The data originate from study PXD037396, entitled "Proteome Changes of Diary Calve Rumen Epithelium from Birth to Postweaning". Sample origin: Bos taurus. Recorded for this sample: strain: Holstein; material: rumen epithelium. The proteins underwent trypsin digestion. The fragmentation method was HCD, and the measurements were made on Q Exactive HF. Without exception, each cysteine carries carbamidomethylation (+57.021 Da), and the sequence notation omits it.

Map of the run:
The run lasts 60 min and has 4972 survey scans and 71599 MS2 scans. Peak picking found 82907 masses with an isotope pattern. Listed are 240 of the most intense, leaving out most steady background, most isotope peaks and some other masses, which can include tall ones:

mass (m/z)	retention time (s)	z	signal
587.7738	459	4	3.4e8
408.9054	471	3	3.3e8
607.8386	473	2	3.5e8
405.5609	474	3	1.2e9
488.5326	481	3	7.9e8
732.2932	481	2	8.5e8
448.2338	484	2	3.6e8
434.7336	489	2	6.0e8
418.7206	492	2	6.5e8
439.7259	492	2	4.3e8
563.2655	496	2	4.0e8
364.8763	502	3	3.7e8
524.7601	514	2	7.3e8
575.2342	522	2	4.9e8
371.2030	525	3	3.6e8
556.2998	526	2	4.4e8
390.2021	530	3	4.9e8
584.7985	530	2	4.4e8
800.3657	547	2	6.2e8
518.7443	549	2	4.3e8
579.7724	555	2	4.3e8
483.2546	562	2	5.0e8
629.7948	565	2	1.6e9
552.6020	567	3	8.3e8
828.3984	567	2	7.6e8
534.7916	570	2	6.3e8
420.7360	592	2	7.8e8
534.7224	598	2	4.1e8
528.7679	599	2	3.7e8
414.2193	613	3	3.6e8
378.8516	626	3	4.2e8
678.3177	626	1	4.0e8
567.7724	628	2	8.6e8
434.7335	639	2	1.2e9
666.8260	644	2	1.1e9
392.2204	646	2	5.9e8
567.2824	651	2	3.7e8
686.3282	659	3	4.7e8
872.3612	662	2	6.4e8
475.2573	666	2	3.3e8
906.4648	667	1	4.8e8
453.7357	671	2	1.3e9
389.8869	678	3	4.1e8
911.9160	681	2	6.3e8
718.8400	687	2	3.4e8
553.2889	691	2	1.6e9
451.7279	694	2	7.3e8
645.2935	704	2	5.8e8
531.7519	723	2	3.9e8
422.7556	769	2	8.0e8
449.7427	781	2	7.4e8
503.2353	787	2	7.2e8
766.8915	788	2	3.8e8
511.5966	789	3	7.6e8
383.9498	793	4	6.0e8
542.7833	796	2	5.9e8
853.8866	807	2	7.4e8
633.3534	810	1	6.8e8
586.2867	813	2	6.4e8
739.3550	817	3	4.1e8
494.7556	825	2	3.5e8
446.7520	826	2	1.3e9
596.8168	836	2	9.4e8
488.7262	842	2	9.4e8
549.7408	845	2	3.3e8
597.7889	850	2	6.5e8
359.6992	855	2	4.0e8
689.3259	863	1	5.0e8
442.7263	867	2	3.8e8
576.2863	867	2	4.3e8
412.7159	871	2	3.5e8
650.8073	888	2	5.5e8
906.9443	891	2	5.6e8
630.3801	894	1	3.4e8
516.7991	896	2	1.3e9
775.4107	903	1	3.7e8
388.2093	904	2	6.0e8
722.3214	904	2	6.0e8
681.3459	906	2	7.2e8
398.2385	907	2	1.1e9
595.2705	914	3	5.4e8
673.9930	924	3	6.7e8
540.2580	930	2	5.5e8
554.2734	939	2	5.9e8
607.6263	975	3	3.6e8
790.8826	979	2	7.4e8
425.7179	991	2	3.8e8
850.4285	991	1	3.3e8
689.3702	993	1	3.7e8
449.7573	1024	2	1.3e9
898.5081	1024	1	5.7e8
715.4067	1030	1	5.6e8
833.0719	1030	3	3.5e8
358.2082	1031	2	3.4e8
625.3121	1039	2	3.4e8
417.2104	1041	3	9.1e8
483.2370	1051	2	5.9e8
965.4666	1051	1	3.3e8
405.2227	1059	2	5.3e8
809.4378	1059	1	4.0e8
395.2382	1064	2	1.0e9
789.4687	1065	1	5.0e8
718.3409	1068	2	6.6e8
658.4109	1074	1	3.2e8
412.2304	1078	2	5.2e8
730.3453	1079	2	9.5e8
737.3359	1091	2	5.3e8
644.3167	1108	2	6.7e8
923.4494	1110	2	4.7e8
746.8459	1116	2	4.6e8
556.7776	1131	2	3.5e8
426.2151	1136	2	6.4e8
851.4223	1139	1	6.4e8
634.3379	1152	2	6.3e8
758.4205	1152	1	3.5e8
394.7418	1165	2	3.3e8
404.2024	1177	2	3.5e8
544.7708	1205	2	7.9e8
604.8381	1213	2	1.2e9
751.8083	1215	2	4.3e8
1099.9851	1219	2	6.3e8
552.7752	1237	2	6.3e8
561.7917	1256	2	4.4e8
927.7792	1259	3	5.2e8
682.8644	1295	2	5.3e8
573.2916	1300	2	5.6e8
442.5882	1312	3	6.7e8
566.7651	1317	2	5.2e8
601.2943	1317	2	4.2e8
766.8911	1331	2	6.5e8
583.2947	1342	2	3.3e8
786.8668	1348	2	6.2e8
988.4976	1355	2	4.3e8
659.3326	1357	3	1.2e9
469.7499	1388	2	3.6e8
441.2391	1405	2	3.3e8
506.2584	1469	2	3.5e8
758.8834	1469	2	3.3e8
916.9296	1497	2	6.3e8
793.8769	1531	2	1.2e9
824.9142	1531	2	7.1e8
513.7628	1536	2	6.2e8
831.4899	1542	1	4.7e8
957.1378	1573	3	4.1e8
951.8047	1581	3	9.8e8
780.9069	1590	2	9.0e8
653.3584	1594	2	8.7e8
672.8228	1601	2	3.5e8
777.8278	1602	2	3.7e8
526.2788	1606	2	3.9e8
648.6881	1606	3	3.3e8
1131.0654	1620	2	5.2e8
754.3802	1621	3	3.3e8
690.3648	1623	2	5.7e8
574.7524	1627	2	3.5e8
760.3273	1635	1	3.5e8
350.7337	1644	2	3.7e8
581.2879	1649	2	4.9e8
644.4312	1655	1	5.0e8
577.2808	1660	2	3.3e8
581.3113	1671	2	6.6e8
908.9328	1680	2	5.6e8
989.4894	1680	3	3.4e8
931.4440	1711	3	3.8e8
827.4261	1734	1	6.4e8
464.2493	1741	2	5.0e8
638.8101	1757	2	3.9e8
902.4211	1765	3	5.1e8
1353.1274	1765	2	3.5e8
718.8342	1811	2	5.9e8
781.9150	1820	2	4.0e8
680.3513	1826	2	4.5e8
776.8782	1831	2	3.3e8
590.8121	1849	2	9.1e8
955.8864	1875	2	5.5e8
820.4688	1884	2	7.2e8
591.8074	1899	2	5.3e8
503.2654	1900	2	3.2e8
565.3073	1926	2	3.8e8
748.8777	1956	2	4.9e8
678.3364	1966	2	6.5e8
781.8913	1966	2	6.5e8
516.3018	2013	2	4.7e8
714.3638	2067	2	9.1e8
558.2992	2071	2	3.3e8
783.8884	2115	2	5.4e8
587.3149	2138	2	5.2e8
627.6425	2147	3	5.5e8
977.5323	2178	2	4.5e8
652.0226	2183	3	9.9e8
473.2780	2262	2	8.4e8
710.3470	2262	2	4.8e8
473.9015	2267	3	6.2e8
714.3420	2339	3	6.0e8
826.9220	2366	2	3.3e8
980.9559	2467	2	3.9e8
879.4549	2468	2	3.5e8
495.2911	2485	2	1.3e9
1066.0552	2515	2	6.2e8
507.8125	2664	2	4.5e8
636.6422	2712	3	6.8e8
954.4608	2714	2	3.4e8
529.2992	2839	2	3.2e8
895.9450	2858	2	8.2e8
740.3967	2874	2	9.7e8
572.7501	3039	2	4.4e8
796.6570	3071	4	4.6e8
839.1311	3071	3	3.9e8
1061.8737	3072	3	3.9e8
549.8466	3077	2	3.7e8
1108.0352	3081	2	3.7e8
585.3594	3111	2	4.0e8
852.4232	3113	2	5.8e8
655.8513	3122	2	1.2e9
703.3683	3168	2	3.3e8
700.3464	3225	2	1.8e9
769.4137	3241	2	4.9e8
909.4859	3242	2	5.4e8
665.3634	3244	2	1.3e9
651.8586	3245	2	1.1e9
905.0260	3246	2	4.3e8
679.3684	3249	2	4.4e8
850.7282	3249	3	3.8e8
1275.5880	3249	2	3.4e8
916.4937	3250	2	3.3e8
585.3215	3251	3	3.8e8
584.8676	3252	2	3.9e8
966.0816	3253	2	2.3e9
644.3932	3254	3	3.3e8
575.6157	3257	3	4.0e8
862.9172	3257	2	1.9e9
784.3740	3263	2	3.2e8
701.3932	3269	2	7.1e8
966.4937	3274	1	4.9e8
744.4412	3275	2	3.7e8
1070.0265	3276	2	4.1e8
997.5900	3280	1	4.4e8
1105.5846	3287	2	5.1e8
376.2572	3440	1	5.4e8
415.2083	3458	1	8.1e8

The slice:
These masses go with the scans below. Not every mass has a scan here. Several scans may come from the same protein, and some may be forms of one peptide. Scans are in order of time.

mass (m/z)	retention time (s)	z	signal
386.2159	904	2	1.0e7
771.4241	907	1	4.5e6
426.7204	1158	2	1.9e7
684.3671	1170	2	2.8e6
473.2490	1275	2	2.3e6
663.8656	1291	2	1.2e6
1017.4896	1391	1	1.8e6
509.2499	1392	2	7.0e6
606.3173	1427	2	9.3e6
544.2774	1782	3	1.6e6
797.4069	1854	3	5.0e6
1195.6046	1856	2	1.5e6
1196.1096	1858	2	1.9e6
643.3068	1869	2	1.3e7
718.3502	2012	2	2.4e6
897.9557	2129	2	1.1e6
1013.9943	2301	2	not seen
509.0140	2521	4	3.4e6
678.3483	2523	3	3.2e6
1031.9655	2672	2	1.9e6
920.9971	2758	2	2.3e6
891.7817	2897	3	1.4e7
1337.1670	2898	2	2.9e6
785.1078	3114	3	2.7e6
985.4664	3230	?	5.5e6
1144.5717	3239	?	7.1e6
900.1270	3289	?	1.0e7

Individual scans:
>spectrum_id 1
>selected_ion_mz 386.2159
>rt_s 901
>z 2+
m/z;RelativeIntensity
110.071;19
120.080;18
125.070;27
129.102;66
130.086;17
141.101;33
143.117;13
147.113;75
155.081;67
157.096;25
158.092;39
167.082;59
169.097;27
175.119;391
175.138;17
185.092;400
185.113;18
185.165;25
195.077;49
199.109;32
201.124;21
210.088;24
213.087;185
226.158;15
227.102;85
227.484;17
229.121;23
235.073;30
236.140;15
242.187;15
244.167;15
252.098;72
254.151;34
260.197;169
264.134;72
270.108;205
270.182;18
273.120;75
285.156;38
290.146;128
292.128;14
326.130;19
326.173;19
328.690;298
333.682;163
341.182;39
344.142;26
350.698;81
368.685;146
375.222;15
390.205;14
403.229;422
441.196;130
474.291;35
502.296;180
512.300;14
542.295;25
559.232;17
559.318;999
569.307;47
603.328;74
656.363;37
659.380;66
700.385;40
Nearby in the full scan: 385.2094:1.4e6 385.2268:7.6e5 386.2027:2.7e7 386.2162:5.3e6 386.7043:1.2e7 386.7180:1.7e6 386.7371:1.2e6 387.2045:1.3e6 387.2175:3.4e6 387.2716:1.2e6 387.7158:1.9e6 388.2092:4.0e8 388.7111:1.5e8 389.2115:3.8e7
Ions assigned: 147.113 = y1, 260.197 = y2, 375.222 = y3, 474.291 = y4, 603.328 = y5, 700.385 = y6, 350.698 = y6 2+, 169.097 = b2, 129.102 = y1-H2O, 130.086 = y1-NH3, 242.187 = y2-H2O, 141.101 = a2
Sequences that fit:
  APEVDIK 90%
Apparently also in the isolation window: DPGVLDR (2+), giving 175.119 = y1, 213.087 = b2, 270.108 = b3, 290.146 = y2, 403.229 = y3, 502.296 = y4, 559.318 = y5

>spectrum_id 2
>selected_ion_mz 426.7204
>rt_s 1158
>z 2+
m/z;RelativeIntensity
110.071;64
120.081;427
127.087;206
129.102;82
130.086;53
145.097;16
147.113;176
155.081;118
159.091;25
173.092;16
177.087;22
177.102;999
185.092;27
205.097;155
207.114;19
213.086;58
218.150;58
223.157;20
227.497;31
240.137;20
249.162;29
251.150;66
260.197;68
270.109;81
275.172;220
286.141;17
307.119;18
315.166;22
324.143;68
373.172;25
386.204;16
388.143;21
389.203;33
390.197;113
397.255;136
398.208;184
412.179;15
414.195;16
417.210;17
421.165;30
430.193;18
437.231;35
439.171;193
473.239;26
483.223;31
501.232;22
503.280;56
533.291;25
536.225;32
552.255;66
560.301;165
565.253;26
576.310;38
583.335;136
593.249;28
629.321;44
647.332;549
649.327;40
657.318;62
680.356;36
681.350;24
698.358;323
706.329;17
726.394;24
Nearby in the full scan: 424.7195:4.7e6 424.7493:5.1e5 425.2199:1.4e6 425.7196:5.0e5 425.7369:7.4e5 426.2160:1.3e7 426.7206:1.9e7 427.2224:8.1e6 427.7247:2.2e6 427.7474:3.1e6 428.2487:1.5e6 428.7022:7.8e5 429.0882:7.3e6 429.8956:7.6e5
Ions assigned: 147.113 = y1, 260.197 = y2, 397.255 = y3, 583.335 = y4, 698.358 = y5, 398.208 = y6 2+, 155.081 = b2, 270.109 = b3, 593.249 = b5, 706.329 = b6, 129.102 = y1-H2O, 130.086 = y1-NH3, 680.356 = y5-H2O, 389.203 = y6-H2O 2+, 127.087 = a2, 565.253 = a5, 437.231 = internal WHL, 439.171 = internal DWH, 536.225 = internal PDWH, 552.255 = internal DWHL, 110.071 = immonium H, 159.091 = immonium W
Sequences that fit:
  GPDWHLK 99%

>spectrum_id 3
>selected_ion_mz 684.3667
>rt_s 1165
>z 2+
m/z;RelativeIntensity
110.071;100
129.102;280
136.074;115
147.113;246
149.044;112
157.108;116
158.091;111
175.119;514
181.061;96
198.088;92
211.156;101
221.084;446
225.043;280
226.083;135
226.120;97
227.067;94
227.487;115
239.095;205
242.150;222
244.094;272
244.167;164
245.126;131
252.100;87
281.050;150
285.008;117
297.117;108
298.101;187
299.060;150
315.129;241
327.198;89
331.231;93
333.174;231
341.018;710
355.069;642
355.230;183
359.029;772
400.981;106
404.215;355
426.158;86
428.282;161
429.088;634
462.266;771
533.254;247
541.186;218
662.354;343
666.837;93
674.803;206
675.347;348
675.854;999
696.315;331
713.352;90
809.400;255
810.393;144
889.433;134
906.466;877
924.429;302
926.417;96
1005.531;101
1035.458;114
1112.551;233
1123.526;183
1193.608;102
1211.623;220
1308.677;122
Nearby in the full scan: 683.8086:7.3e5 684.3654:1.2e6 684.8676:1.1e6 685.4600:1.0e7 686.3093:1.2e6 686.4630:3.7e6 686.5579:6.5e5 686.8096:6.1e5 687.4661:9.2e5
Ions assigned: 175.119 = y1, 462.266 = y4, 1112.551 = y10, 1211.623 = y11, 906.466 = b8, 1005.531 = b9, 1193.608 = b11, 157.108 = y1-H2O, 158.091 = y1-NH3, 245.126 = y2-NH3, 675.347 = b6-NH3, 889.433 = b8-NH3, 675.854 = precursor-NH3 2+, 136.074 = immonium Y
Sequences that fit:
  RVTAYTVDVTSR 90%
Apparently also in the isolation window: QDAQDLYEAGEK (2+), giving 147.113 = y1, 244.094 = b2, 315.129 = b3, 333.174 = y3, 404.215 = y4, 533.254 = y5, 696.315 = y6, 809.400 = y7, 924.429 = y8, 1123.526 = y10

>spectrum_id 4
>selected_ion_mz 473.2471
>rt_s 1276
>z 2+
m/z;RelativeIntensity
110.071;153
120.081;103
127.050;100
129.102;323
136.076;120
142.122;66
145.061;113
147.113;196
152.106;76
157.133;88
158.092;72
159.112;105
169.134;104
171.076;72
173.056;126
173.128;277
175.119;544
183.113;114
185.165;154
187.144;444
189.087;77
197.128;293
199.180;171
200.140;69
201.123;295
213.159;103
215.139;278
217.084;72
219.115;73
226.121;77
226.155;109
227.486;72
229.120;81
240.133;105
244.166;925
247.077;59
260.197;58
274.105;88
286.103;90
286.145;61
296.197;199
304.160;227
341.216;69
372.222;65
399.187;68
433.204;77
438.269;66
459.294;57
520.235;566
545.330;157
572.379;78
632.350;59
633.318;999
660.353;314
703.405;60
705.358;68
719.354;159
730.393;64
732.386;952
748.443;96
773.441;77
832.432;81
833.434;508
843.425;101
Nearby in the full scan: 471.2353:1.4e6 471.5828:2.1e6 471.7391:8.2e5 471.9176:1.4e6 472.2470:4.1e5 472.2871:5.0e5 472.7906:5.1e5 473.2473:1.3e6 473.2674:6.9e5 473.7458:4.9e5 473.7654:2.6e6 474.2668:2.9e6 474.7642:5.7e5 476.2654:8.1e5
Ions assigned: 147.113 = y1, 244.166 = y2, 545.330 = y5, 660.353 = y6, 773.441 = y7, 173.056 = b2, 129.102 = y1-H2O, 226.155 = y2-H2O, 145.061 = a2
Sequences that fit:
  GDLDTSIPK 99%
Apparently also in the isolation window: LTVLSEER (2+), giving 175.119 = y1, 215.139 = b2, 304.160 = y2, 433.204 = y3, 520.235 = y4, 633.318 = y5, 732.386 = y6, 833.434 = y7

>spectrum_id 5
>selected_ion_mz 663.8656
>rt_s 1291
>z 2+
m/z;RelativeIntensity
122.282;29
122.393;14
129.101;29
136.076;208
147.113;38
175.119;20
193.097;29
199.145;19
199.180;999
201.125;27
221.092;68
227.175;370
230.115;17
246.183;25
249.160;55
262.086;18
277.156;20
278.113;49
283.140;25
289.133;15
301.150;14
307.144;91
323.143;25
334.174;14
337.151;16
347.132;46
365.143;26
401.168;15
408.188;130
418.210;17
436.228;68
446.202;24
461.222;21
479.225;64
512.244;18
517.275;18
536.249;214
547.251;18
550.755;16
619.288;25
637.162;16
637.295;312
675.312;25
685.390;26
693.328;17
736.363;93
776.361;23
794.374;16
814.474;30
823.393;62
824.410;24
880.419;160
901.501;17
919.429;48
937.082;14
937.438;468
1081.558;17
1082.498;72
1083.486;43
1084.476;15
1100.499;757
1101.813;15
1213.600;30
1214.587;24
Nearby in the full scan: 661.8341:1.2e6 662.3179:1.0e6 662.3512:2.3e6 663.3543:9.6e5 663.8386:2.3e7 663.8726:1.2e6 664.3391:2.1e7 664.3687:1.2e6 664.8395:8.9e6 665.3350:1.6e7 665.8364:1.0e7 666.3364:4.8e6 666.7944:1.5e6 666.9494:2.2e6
Ions assigned: 147.113 = y1, 246.183 = y2, 685.390 = y7, 401.168 = b4, 1081.558 = b11, 129.101 = y1-H2O, 201.125 = a2
Sequences that fit:
  VEGDLKGPGIDVK 90%
Apparently also in the isolation window: IIYGGSVTGATCK (2+), giving 227.175 = b2, 307.144 = y2, 536.249 = y5, 637.295 = y6, 880.419 = y9, 937.438 = y10, 1213.600 = y12

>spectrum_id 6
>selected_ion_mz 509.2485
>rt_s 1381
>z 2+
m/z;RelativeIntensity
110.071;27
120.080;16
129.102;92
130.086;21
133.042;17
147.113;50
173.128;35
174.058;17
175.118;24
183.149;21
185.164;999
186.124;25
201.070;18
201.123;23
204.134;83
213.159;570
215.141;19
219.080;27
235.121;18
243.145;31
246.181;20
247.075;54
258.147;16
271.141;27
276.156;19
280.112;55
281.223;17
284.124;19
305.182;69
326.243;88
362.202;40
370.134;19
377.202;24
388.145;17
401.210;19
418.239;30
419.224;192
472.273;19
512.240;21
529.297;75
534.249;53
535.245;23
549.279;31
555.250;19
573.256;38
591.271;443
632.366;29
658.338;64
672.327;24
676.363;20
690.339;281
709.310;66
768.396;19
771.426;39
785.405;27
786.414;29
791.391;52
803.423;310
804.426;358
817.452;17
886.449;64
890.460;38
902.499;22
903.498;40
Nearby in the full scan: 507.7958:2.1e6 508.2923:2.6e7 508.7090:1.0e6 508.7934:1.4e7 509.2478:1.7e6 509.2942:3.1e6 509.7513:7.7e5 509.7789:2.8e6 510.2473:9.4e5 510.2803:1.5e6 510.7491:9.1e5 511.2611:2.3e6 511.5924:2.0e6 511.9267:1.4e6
Ions assigned: 147.113 = y1, 246.181 = y2, 472.273 = y4, 529.297 = y5, 658.338 = y6, 771.426 = y7, 886.449 = y8, 247.075 = b2, 129.102 = y1-H2O, 130.086 = y1-NH3, 219.080 = a2
Sequences that fit:
  MDIEGPEVK 90%
Apparently also in the isolation window: KVDWLTEK (2+), giving 276.156 = y2, 377.202 = y3, 676.363 = y5, 791.391 = y6, 890.460 = y7

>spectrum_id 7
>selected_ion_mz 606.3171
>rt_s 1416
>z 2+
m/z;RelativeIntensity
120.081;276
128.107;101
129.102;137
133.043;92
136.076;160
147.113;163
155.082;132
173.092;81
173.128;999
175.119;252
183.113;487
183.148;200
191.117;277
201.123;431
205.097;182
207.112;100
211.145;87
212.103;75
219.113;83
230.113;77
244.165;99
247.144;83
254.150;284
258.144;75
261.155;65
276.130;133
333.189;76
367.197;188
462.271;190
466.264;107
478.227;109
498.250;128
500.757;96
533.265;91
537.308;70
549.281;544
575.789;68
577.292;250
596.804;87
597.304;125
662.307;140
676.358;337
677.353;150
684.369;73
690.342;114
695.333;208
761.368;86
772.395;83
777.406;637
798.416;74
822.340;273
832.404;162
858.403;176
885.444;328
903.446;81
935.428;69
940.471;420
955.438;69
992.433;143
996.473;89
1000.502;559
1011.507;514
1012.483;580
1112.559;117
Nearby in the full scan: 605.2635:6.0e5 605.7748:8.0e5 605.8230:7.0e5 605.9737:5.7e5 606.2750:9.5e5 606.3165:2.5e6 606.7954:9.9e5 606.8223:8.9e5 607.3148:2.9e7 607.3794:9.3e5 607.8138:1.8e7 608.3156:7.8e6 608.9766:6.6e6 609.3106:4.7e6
Against scan 3, the neutral mass is about 156.10 Da lighter. Shared peaks include that scan's y1, y4 and y10.
Ions assigned: 175.119 = y1, 462.271 = y4, 577.292 = y5, 676.358 = y6, 777.406 = y7, 940.471 = y8, 1011.507 = y9, 1112.559 = y10, 201.123 = b2, 183.113 = b2-H2O, 254.150 = b3-H2O, 173.128 = a2, 244.165 = a3, 597.304 = precursor-H2O 2+, 155.082 = internal TA-H2O, 173.092 = internal TA, 136.076 = immonium Y
Sequences that fit:
  VTAYTVDVTSR 99%
Apparently also in the isolation window: FGALCEAETGR (2+), giving 205.097 = b2, 333.189 = y3, 533.265 = y5, 662.307 = y6, 822.340 = y7, 935.428 = y8

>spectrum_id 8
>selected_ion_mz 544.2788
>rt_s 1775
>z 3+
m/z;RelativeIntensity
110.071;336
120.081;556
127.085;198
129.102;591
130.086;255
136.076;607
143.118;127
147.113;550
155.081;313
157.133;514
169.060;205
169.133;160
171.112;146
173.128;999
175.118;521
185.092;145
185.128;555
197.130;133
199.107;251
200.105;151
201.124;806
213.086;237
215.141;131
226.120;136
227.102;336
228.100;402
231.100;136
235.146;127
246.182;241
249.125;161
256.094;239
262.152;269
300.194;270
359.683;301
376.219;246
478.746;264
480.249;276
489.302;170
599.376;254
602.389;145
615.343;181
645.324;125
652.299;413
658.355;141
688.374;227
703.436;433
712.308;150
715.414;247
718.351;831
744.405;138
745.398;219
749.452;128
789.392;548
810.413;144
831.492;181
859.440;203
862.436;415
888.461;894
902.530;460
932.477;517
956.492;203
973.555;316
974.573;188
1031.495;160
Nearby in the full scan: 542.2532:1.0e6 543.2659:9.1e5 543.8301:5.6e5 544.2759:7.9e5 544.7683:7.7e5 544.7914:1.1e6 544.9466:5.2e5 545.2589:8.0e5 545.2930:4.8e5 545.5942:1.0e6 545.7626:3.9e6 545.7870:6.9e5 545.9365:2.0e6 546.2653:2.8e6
Ions assigned: 147.113 = y1, 246.182 = y2, 744.405 = y6, 859.440 = y7, 956.492 = y8, 478.746 = y8 2+, 199.107 = b2, 129.102 = y1-H2O, 130.086 = y1-NH3, 171.112 = a2, 110.071 = immonium H, 120.081 = immonium F
Sequences that fit:
  TPKLSM[Oxidation]PDVDFHVK via the M+1 peak 85%

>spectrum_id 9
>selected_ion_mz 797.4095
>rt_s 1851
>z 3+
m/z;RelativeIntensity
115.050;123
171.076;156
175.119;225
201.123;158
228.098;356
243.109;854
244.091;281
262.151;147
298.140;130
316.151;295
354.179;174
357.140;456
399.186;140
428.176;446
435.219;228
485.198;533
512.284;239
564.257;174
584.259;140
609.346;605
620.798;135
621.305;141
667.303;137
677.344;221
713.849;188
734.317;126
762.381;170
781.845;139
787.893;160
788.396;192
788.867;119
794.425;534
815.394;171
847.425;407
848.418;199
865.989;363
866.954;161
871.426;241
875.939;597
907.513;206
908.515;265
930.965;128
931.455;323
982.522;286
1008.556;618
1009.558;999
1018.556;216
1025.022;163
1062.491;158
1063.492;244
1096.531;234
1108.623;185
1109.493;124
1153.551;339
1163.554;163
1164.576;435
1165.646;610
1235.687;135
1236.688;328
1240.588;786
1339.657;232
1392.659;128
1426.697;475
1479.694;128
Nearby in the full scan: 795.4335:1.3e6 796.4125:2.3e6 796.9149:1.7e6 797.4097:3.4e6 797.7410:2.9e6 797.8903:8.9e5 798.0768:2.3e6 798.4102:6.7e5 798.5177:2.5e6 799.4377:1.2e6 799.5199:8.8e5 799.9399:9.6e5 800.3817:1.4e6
Ions assigned: 435.219 = y5, 564.257 = y6, 677.344 = y7, 871.426 = y9, 1096.531 = y11, 1153.551 = y12, 1240.588 = y13, 620.798 = y13 2+, 1339.657 = y14, 1426.697 = y15, 713.849 = y15 2+, 847.425 = y18 2+, 875.939 = y19 2+, 1025.022 = y22 2+, 115.050 = b2, 243.109 = b3, 512.284 = b6, 930.965 = y20-H2O 2+, 931.455 = y20-NH3 2+, 621.305 = y13 2+ isotope
Sequences that fit:
  GGQVGLQGPGLSVSGPQGHLESGSGK 99%

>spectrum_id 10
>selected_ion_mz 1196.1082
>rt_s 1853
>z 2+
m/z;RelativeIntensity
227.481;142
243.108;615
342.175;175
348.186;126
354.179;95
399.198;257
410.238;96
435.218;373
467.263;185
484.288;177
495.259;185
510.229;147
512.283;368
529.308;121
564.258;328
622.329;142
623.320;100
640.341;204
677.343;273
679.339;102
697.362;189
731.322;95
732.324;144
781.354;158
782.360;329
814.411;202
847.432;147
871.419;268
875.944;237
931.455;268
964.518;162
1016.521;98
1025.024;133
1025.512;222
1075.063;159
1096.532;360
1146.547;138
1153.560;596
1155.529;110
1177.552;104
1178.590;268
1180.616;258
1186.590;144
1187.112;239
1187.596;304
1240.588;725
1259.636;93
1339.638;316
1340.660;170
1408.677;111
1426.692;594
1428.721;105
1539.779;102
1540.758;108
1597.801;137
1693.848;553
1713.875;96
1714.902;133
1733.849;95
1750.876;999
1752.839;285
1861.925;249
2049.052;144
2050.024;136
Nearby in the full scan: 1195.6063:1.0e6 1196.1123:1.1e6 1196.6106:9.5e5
Ions assigned: 348.186 = y4, 435.218 = y5, 564.258 = y6, 677.343 = y7, 814.411 = y8, 871.419 = y9, 1096.532 = y11, 1153.560 = y12, 1240.588 = y13, 1339.638 = y14, 1426.692 = y15, 1539.779 = y16, 1693.848 = y18, 847.432 = y18 2+, 1750.876 = y19, 875.944 = y19 2+, 2049.052 = y22, 1025.024 = y22 2+, 243.108 = b3, 342.175 = b4, 399.198 = b5, 512.283 = b6, 640.341 = b7, 697.362 = b8, 964.518 = b11, 1713.875 = b19, 1408.677 = y15-H2O, 1733.849 = y19-NH3, 1861.925 = y20-NH3, 931.455 = y20-NH3 2+, 1016.521 = y22-NH3 2+, 495.259 = b6-NH3, 622.329 = b7-H2O, 623.320 = b7-NH3, 679.339 = b8-H2O, 484.288 = a6, 1186.590 = precursor-H2O 2+, 1187.112 = precursor-NH3 2+
Sequences that fit:
  GGQVGLQGPGLSVSGPQGHLESGSGK via the M+1 peak 99%

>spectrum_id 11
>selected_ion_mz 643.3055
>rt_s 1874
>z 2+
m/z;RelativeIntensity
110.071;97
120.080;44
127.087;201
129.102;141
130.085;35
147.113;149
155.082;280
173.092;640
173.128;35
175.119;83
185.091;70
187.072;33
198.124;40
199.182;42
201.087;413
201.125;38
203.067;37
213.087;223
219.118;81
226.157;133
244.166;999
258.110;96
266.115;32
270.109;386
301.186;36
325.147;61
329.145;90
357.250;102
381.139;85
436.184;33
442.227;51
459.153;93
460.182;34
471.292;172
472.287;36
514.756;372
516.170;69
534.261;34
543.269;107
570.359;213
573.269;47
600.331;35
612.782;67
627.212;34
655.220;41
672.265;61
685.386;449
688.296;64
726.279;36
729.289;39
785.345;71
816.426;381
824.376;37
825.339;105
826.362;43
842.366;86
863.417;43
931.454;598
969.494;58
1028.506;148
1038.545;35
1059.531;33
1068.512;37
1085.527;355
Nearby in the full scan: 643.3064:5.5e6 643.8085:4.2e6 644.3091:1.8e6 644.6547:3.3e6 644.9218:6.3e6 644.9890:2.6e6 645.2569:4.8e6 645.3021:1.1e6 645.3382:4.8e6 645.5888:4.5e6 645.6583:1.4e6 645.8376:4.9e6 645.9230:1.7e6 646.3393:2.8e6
Ions assigned: 147.113 = y1, 244.166 = y2, 357.250 = y3, 471.292 = y4, 570.359 = y5, 685.386 = y6, 816.426 = y7, 931.454 = y8, 1028.506 = y9, 514.756 = y9 2+, 1085.527 = y10, 543.269 = y10 2+, 201.087 = b2, 258.110 = b3, 129.102 = y1-H2O, 130.085 = y1-NH3, 226.157 = y2-H2O, 534.261 = y10-H2O 2+, 173.092 = a2, 127.087 = internal GP-CO, 155.082 = internal GP, 185.091 = internal PD-CO, 187.072 = internal EG, 213.087 = internal PD, 270.109 = internal GPD, 329.145 = internal DVN, 442.227 = internal DVNL, 459.153 = internal PDMD, 460.182 = internal MDVN, 672.265 = internal PDMDVN
Sequences that fit:
  AEGPDMDVNLPK 99%

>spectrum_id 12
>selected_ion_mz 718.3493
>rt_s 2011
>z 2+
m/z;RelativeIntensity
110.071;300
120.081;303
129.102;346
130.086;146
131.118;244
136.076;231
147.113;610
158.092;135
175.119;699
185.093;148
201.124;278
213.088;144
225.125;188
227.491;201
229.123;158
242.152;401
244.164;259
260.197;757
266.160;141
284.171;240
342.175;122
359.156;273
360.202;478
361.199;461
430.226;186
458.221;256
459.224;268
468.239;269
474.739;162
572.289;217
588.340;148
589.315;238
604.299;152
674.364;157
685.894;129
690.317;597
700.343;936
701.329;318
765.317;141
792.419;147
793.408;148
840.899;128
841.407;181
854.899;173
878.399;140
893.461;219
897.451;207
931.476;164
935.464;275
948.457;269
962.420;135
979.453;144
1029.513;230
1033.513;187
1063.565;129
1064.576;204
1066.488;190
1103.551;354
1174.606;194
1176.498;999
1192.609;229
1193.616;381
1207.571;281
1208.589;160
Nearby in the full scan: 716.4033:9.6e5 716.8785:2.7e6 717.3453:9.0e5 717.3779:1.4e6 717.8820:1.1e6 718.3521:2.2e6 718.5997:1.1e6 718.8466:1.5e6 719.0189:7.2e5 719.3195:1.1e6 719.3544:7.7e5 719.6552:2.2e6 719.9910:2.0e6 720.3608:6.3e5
Ions assigned: 147.113 = y1, 260.197 = y2, 793.408 = y7, 1207.571 = y11, 604.299 = y11 2+, 229.123 = b2, 962.420 = b9, 1176.498 = b11, 129.102 = y1-H2O, 130.086 = y1-NH3, 201.124 = a2
Sequences that fit:
  VEGDLEAPEVDIK plus a sodium ion in place of a proton (+21.982 Da), site not determined 25%

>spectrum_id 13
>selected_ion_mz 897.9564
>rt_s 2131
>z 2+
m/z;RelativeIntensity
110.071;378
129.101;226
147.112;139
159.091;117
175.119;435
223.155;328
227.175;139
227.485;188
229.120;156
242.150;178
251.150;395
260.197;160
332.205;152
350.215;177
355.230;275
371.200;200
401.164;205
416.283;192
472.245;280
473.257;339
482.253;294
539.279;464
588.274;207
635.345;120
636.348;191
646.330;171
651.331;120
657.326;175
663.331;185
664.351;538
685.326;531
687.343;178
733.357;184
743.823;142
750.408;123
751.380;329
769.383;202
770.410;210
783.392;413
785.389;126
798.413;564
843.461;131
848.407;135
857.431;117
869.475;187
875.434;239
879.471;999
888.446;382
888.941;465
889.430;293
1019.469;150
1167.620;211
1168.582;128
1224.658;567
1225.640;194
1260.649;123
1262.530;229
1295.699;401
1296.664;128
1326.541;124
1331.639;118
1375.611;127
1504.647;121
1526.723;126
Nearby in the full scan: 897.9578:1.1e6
Ions assigned: 147.112 = y1, 843.461 = y8, 1167.620 = y11, 1224.658 = y12, 1295.699 = y13, 401.164 = b4, 129.101 = y1-H2O
Sequences that fit:
  GDLDVAGPNLEGDLKGPK 90%

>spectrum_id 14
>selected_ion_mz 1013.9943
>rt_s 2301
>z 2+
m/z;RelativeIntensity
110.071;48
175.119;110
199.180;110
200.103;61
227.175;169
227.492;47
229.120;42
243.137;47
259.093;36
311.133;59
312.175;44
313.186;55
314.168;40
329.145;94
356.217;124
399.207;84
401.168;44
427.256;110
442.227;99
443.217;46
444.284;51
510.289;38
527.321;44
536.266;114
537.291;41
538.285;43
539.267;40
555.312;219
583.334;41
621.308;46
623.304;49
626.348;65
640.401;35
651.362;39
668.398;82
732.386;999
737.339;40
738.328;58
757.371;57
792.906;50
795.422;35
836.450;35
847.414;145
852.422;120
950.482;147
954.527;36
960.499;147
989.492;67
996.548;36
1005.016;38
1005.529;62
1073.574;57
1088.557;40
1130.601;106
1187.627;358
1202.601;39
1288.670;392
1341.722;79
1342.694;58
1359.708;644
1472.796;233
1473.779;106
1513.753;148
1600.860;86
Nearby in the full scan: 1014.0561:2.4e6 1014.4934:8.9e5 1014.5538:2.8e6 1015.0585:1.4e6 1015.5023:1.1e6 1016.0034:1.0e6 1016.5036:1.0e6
Ions assigned: 583.334 = y4, 795.422 = y6, 852.422 = y7, 989.492 = y8, 1088.557 = y9, 1202.601 = y10, 1513.753 = y13, 757.371 = y13 2+, 792.906 = y14 2+, 443.217 = b4, 536.266 = y9-NH3 2+, 1005.016 = precursor-H2O 2+, 110.071 = immonium H
Sequences that fit:
  VDIDAPDVNVHGPDWHLK 90%

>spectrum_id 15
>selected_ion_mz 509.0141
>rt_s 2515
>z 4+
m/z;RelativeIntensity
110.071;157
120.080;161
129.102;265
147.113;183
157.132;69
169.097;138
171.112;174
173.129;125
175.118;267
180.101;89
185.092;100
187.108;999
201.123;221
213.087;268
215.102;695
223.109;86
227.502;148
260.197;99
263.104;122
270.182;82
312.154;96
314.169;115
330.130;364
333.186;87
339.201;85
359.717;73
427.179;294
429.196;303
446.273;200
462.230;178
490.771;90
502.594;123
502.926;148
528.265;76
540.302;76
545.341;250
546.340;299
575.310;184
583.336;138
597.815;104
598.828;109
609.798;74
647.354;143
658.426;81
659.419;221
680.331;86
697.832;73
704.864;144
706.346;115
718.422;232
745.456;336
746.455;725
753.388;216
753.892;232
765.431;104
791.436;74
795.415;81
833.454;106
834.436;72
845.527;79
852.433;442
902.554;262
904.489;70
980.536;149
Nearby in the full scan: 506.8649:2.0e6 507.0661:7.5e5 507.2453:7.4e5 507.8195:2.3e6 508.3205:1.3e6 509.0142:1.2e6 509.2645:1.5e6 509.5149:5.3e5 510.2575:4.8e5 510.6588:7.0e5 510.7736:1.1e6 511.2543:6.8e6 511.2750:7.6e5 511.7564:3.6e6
Against scan 2, this peptide measures about 1180.60 Da heavier. The peaks in common include scan 2's y1, y2 and y4.
Ions assigned: 147.113 = y1, 260.197 = y2, 583.336 = y4, 795.415 = y6, 852.433 = y7, 980.536 = y8, 490.771 = y8 2+, 540.302 = y9 2+, 597.815 = y10 2+, 647.354 = y11 2+, 704.864 = y12 2+, 753.388 = y13 2+, 502.594 = y13 3+, 215.102 = b2, 314.169 = b3, 429.196 = b4, 528.265 = b5, 129.102 = y1-H2O, 834.436 = y7-H2O, 187.108 = a2, 312.154 = internal DVP, 330.130 = internal DVD, 427.179 = internal DVPD, 110.071 = immonium H, 502.926 = y13 3+ isotope, 753.892 = y13 2+ isotope
Sequences that fit:
  VDVDVPDVDVKGPDWHLK 99%

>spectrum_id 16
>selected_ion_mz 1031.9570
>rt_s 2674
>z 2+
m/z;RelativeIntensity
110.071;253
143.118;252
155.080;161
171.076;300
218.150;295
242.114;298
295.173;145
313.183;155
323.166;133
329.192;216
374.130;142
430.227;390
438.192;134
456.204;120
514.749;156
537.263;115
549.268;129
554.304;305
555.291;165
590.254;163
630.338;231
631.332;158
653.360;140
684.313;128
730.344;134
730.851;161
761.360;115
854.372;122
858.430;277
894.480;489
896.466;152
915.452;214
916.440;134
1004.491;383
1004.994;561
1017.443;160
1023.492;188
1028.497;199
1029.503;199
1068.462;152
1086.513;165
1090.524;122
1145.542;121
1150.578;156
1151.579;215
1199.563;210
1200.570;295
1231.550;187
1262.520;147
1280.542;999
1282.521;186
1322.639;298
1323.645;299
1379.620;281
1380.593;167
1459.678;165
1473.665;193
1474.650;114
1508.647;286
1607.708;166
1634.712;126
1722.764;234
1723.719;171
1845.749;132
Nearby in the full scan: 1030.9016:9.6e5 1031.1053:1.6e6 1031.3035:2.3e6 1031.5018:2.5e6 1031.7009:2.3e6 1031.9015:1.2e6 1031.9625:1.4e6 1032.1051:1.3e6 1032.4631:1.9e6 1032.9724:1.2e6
Ions assigned: 218.150 = y2, 430.227 = y4, 590.254 = y5, 854.372 = y7, 1068.462 = y9, 1280.542 = y11, 1379.620 = y12, 1508.647 = y13, 1607.708 = y14, 1722.764 = y15, 155.080 = b2, 242.114 = b3, 456.204 = b5, 684.313 = b7, 1322.639 = b13, 1473.665 = b14, 1845.749 = b17, 1262.520 = y11-H2O, 323.166 = b4-H2O, 438.192 = b5-H2O, 537.263 = b6-H2O, 1323.645 = b13 isotope
Sequences that fit:
  GPSVDVEVPDVDLECPDAK, carrying a sodium ion in place of a proton (+21.982 Da) at an undetermined site 90%

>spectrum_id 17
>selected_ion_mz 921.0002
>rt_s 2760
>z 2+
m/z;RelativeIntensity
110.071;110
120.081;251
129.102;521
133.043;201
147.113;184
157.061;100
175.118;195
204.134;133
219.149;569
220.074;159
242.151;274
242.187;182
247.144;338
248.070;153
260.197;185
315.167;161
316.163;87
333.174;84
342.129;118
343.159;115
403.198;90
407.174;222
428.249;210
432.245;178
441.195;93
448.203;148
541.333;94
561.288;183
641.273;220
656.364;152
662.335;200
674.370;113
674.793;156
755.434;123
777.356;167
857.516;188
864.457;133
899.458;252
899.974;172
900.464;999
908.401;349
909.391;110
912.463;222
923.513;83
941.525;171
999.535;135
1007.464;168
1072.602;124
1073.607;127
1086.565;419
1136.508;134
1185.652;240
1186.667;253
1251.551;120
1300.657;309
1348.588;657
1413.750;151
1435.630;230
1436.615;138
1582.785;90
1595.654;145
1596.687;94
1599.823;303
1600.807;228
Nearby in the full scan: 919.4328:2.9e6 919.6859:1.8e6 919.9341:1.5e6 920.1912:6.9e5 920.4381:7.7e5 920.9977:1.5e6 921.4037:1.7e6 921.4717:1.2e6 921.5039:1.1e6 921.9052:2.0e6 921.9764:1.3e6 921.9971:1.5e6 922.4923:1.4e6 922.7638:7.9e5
Ions assigned: 147.113 = y1, 260.197 = y2, 432.245 = y4, 561.288 = y5, 674.370 = y6, 900.464 = y8, 999.535 = y9, 1086.565 = y10, 1185.652 = y11, 1300.657 = y12, 1413.750 = y13, 1599.823 = y15, 864.457 = y16 2+, 242.187 = b2, 428.249 = b4, 541.333 = b5, 656.364 = b6, 755.434 = b7, 941.525 = b9, 129.102 = y1-H2O, 1582.785 = y15-NH3, 923.513 = b9-H2O, 315.167 = internal KGE, 641.273 = internal PELEGD
Sequences that fit:
  LKGEIDVSVPELEGDLK 99%

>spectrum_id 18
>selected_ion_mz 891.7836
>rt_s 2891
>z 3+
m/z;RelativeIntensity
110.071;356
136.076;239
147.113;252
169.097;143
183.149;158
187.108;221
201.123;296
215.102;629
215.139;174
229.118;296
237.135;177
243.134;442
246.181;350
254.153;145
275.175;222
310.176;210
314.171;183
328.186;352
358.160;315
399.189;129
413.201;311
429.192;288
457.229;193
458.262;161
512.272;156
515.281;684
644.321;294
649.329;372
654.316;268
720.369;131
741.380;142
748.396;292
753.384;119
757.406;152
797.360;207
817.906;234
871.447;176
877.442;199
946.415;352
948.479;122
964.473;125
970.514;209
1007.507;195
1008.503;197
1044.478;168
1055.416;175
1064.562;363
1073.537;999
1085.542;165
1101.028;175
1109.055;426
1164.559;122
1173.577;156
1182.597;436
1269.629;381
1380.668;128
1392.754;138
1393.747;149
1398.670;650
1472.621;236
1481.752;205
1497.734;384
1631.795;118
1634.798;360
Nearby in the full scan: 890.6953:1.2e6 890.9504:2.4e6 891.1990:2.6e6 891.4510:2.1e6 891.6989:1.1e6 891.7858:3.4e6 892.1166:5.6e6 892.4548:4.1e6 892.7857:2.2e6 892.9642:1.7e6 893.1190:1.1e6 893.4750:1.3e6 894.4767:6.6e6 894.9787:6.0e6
Ions assigned: 147.113 = y1, 246.181 = y2, 458.262 = y4, 515.281 = y5, 644.321 = y6, 757.406 = y7, 871.447 = y8, 970.514 = y9, 1085.542 = y10, 1182.597 = y11, 1269.629 = y12, 1398.670 = y13, 1497.734 = y14, 1634.798 = y15, 817.906 = y15 2+, 1073.537 = y20 2+, 1109.055 = y21 2+, 1173.577 = y22 2+, 215.102 = b2, 328.186 = b3, 457.229 = b4, 1380.668 = y13-H2O, 1164.559 = y22-H2O 2+, 310.176 = b3-H2O, 187.108 = a2, 169.097 = internal AP, 201.123 = internal SL, 215.139 = internal LE-CO, 229.118 = internal DL, 237.135 = internal VH, 243.134 = internal LE, 314.171 = internal LEA, 358.160 = internal DLE, 399.189 = internal SPDV, 413.201 = internal PSLD, 512.272 = internal PSLDV, 649.329 = internal PSLDVH, 110.071 = immonium H
Sequences that fit:
  VDLEAPSLDVHVESPDVNIEGPDVK 99%

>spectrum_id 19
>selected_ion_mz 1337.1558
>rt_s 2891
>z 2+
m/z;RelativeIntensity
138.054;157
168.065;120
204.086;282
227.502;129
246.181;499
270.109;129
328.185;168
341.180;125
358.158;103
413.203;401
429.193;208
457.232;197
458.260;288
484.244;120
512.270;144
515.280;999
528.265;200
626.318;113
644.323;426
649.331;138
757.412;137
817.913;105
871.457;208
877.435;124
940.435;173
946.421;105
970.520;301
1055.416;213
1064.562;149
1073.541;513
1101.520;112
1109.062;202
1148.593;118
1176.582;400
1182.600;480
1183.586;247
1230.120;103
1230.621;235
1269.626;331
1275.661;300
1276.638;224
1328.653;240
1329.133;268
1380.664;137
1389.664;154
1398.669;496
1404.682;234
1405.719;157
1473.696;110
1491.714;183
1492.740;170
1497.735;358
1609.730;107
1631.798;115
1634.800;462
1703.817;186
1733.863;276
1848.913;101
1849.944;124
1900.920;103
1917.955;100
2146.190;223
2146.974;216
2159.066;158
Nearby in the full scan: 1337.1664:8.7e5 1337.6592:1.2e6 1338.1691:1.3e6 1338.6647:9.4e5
The same neutral mass as scan 18, at another charge and at about the same time. Shared peaks include that scan's y11, y12, y13, y14, y15, y15 2+, y20 2+ and y21 2+.
Ions assigned: 246.181 = y2, 458.260 = y4, 515.280 = y5, 644.323 = y6, 757.412 = y7, 871.457 = y8, 970.520 = y9, 1182.600 = y11, 1269.626 = y12, 1398.669 = y13, 1497.735 = y14, 1634.800 = y15, 817.913 = y15 2+, 1733.863 = y16, 1848.913 = y17, 1073.541 = y20 2+, 1109.062 = y21 2+, 1230.120 = y23 2+, 328.185 = b3, 457.232 = b4, 528.265 = b5, 1176.582 = b11, 1275.661 = b12, 1404.682 = b13, 1491.714 = b14, 1703.817 = b16, 2159.066 = b20, 626.318 = y6-H2O, 1380.664 = y13-H2O, 1473.696 = b14-H2O, 1148.593 = a11, 1328.653 = precursor-NH3 2+, 270.109 = internal GPD, 358.158 = internal DLE, 413.203 = internal PSLD, 512.270 = internal PSLDV, 649.331 = internal PSLDVH, 1230.621 = y23 2+ isotope
Sequences that fit:
  VDLEAPSLDVHVESPDVNIEGPDVK 99%

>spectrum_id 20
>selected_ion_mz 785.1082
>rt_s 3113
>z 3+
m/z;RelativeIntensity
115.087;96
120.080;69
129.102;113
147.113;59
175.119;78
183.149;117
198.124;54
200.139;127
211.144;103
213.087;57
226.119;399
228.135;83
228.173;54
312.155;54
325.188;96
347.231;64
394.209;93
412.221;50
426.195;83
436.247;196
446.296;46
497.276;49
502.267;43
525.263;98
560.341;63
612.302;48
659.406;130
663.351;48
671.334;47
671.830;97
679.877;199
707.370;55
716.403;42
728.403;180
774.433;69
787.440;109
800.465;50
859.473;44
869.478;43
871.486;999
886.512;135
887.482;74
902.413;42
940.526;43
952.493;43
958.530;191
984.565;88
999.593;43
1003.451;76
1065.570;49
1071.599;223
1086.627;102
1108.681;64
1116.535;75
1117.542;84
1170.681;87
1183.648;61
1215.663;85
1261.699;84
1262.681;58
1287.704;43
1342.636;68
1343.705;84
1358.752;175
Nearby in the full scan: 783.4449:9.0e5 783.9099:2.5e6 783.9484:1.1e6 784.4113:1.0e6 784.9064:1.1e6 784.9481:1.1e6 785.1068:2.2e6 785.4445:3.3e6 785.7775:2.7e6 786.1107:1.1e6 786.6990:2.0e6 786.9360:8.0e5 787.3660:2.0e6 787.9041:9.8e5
Ions assigned: 147.113 = y1, 347.231 = y3, 446.296 = y4, 560.341 = y5, 659.406 = y6, 774.433 = y7, 871.486 = y8, 436.247 = y8 2+, 984.565 = y9, 1071.599 = y10, 1170.681 = y11, 228.173 = b2, 800.465 = b8, 887.482 = b9, 958.530 = b10, 1183.648 = b12, 129.102 = y1-H2O, 211.144 = b2-NH3, 869.478 = b9-H2O, 940.526 = b10-H2O, 198.124 = internal PQ-CO, 200.139 = internal KA, 213.087 = internal PD, 226.119 = internal PQ, 228.135 = internal QV, 312.155 = internal PDV, 325.188 = internal PQV, 412.221 = internal PQVS, 426.195 = internal PDVN, 502.267 = internal PSFGI, 525.263 = internal PDVNV, 120.080 = immonium F
Sequences that fit:
  VKAPSFGISAPQVSIPDVNVSLK 99%

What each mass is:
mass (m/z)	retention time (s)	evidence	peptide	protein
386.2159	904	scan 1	APEVDIK	AHNAK
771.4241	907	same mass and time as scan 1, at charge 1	APEVDIK	AHNAK
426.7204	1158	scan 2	GPDWHLK	AHNAK
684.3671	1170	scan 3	RVTAYTVDVTSR	AHNAK
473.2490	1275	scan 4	GDLDTSIPK	AHNAK
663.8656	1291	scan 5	VEGDLKGPGIDVK	AHNAK
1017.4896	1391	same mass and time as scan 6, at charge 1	MDIEGPEVK	AHNAK
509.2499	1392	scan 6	MDIEGPEVK	AHNAK
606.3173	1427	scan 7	VTAYTVDVTSR	AHNAK
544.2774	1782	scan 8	TPKLSM[Oxidation]PDVDFHVK via the M+1 peak	AHNAK
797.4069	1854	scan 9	GGQVGLQGPGLSVSGPQGHLESGSGK	AHNAK
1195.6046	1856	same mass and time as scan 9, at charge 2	GGQVGLQGPGLSVSGPQGHLESGSGK	AHNAK
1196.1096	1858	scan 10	GGQVGLQGPGLSVSGPQGHLESGSGK via the M+1 peak	AHNAK
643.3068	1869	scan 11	AEGPDMDVNLPK	AHNAK
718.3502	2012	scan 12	VEGDLEAPEVDIK with a sodium ion in place of a proton (+21.982 Da); the site is not settled (only a guess)	AHNAK, if the peptide is right
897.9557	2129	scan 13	GDLDVAGPNLEGDLKGPK	AHNAK
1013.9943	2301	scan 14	VDIDAPDVNVHGPDWHLK	AHNAK
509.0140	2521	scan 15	VDVDVPDVDVKGPDWHLK	AHNAK
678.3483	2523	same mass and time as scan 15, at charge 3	VDVDVPDVDVKGPDWHLK	AHNAK
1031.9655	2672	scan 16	GPSVDVEVPDVDLECPDAK plus a sodium ion in place of a proton (+21.982 Da), site not determined	AHNAK
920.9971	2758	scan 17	LKGEIDVSVPELEGDLK	AHNAK
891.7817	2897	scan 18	VDLEAPSLDVHVESPDVNIEGPDVK	AHNAK
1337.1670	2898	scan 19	VDLEAPSLDVHVESPDVNIEGPDVK	AHNAK
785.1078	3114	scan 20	VKAPSFGISAPQVSIPDVNVSLK	AHNAK
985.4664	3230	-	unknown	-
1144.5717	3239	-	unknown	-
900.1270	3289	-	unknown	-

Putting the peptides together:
- Scans 1, 2, 3, 4, 5, 6, 7, 8, 9, 10, 11, 13, 14, 15, 16, 17, 18, 19 and 20: 17 peptides of AHNAK nucleoprotein (AHNAK, A0A3Q1NE82). These scans cover residues 157-168, 696-709, 744-750, 1100-1106, 1238-1255, 1862-1874, 2053-2069, 2077-2095, 2577-2588, 3227-3244, 3306-3314, 3784-3801, 4277-4285, 4691-4715, 4926-4948 and 5380-5405 of its 5640 residues. Scan 12 may belong here too.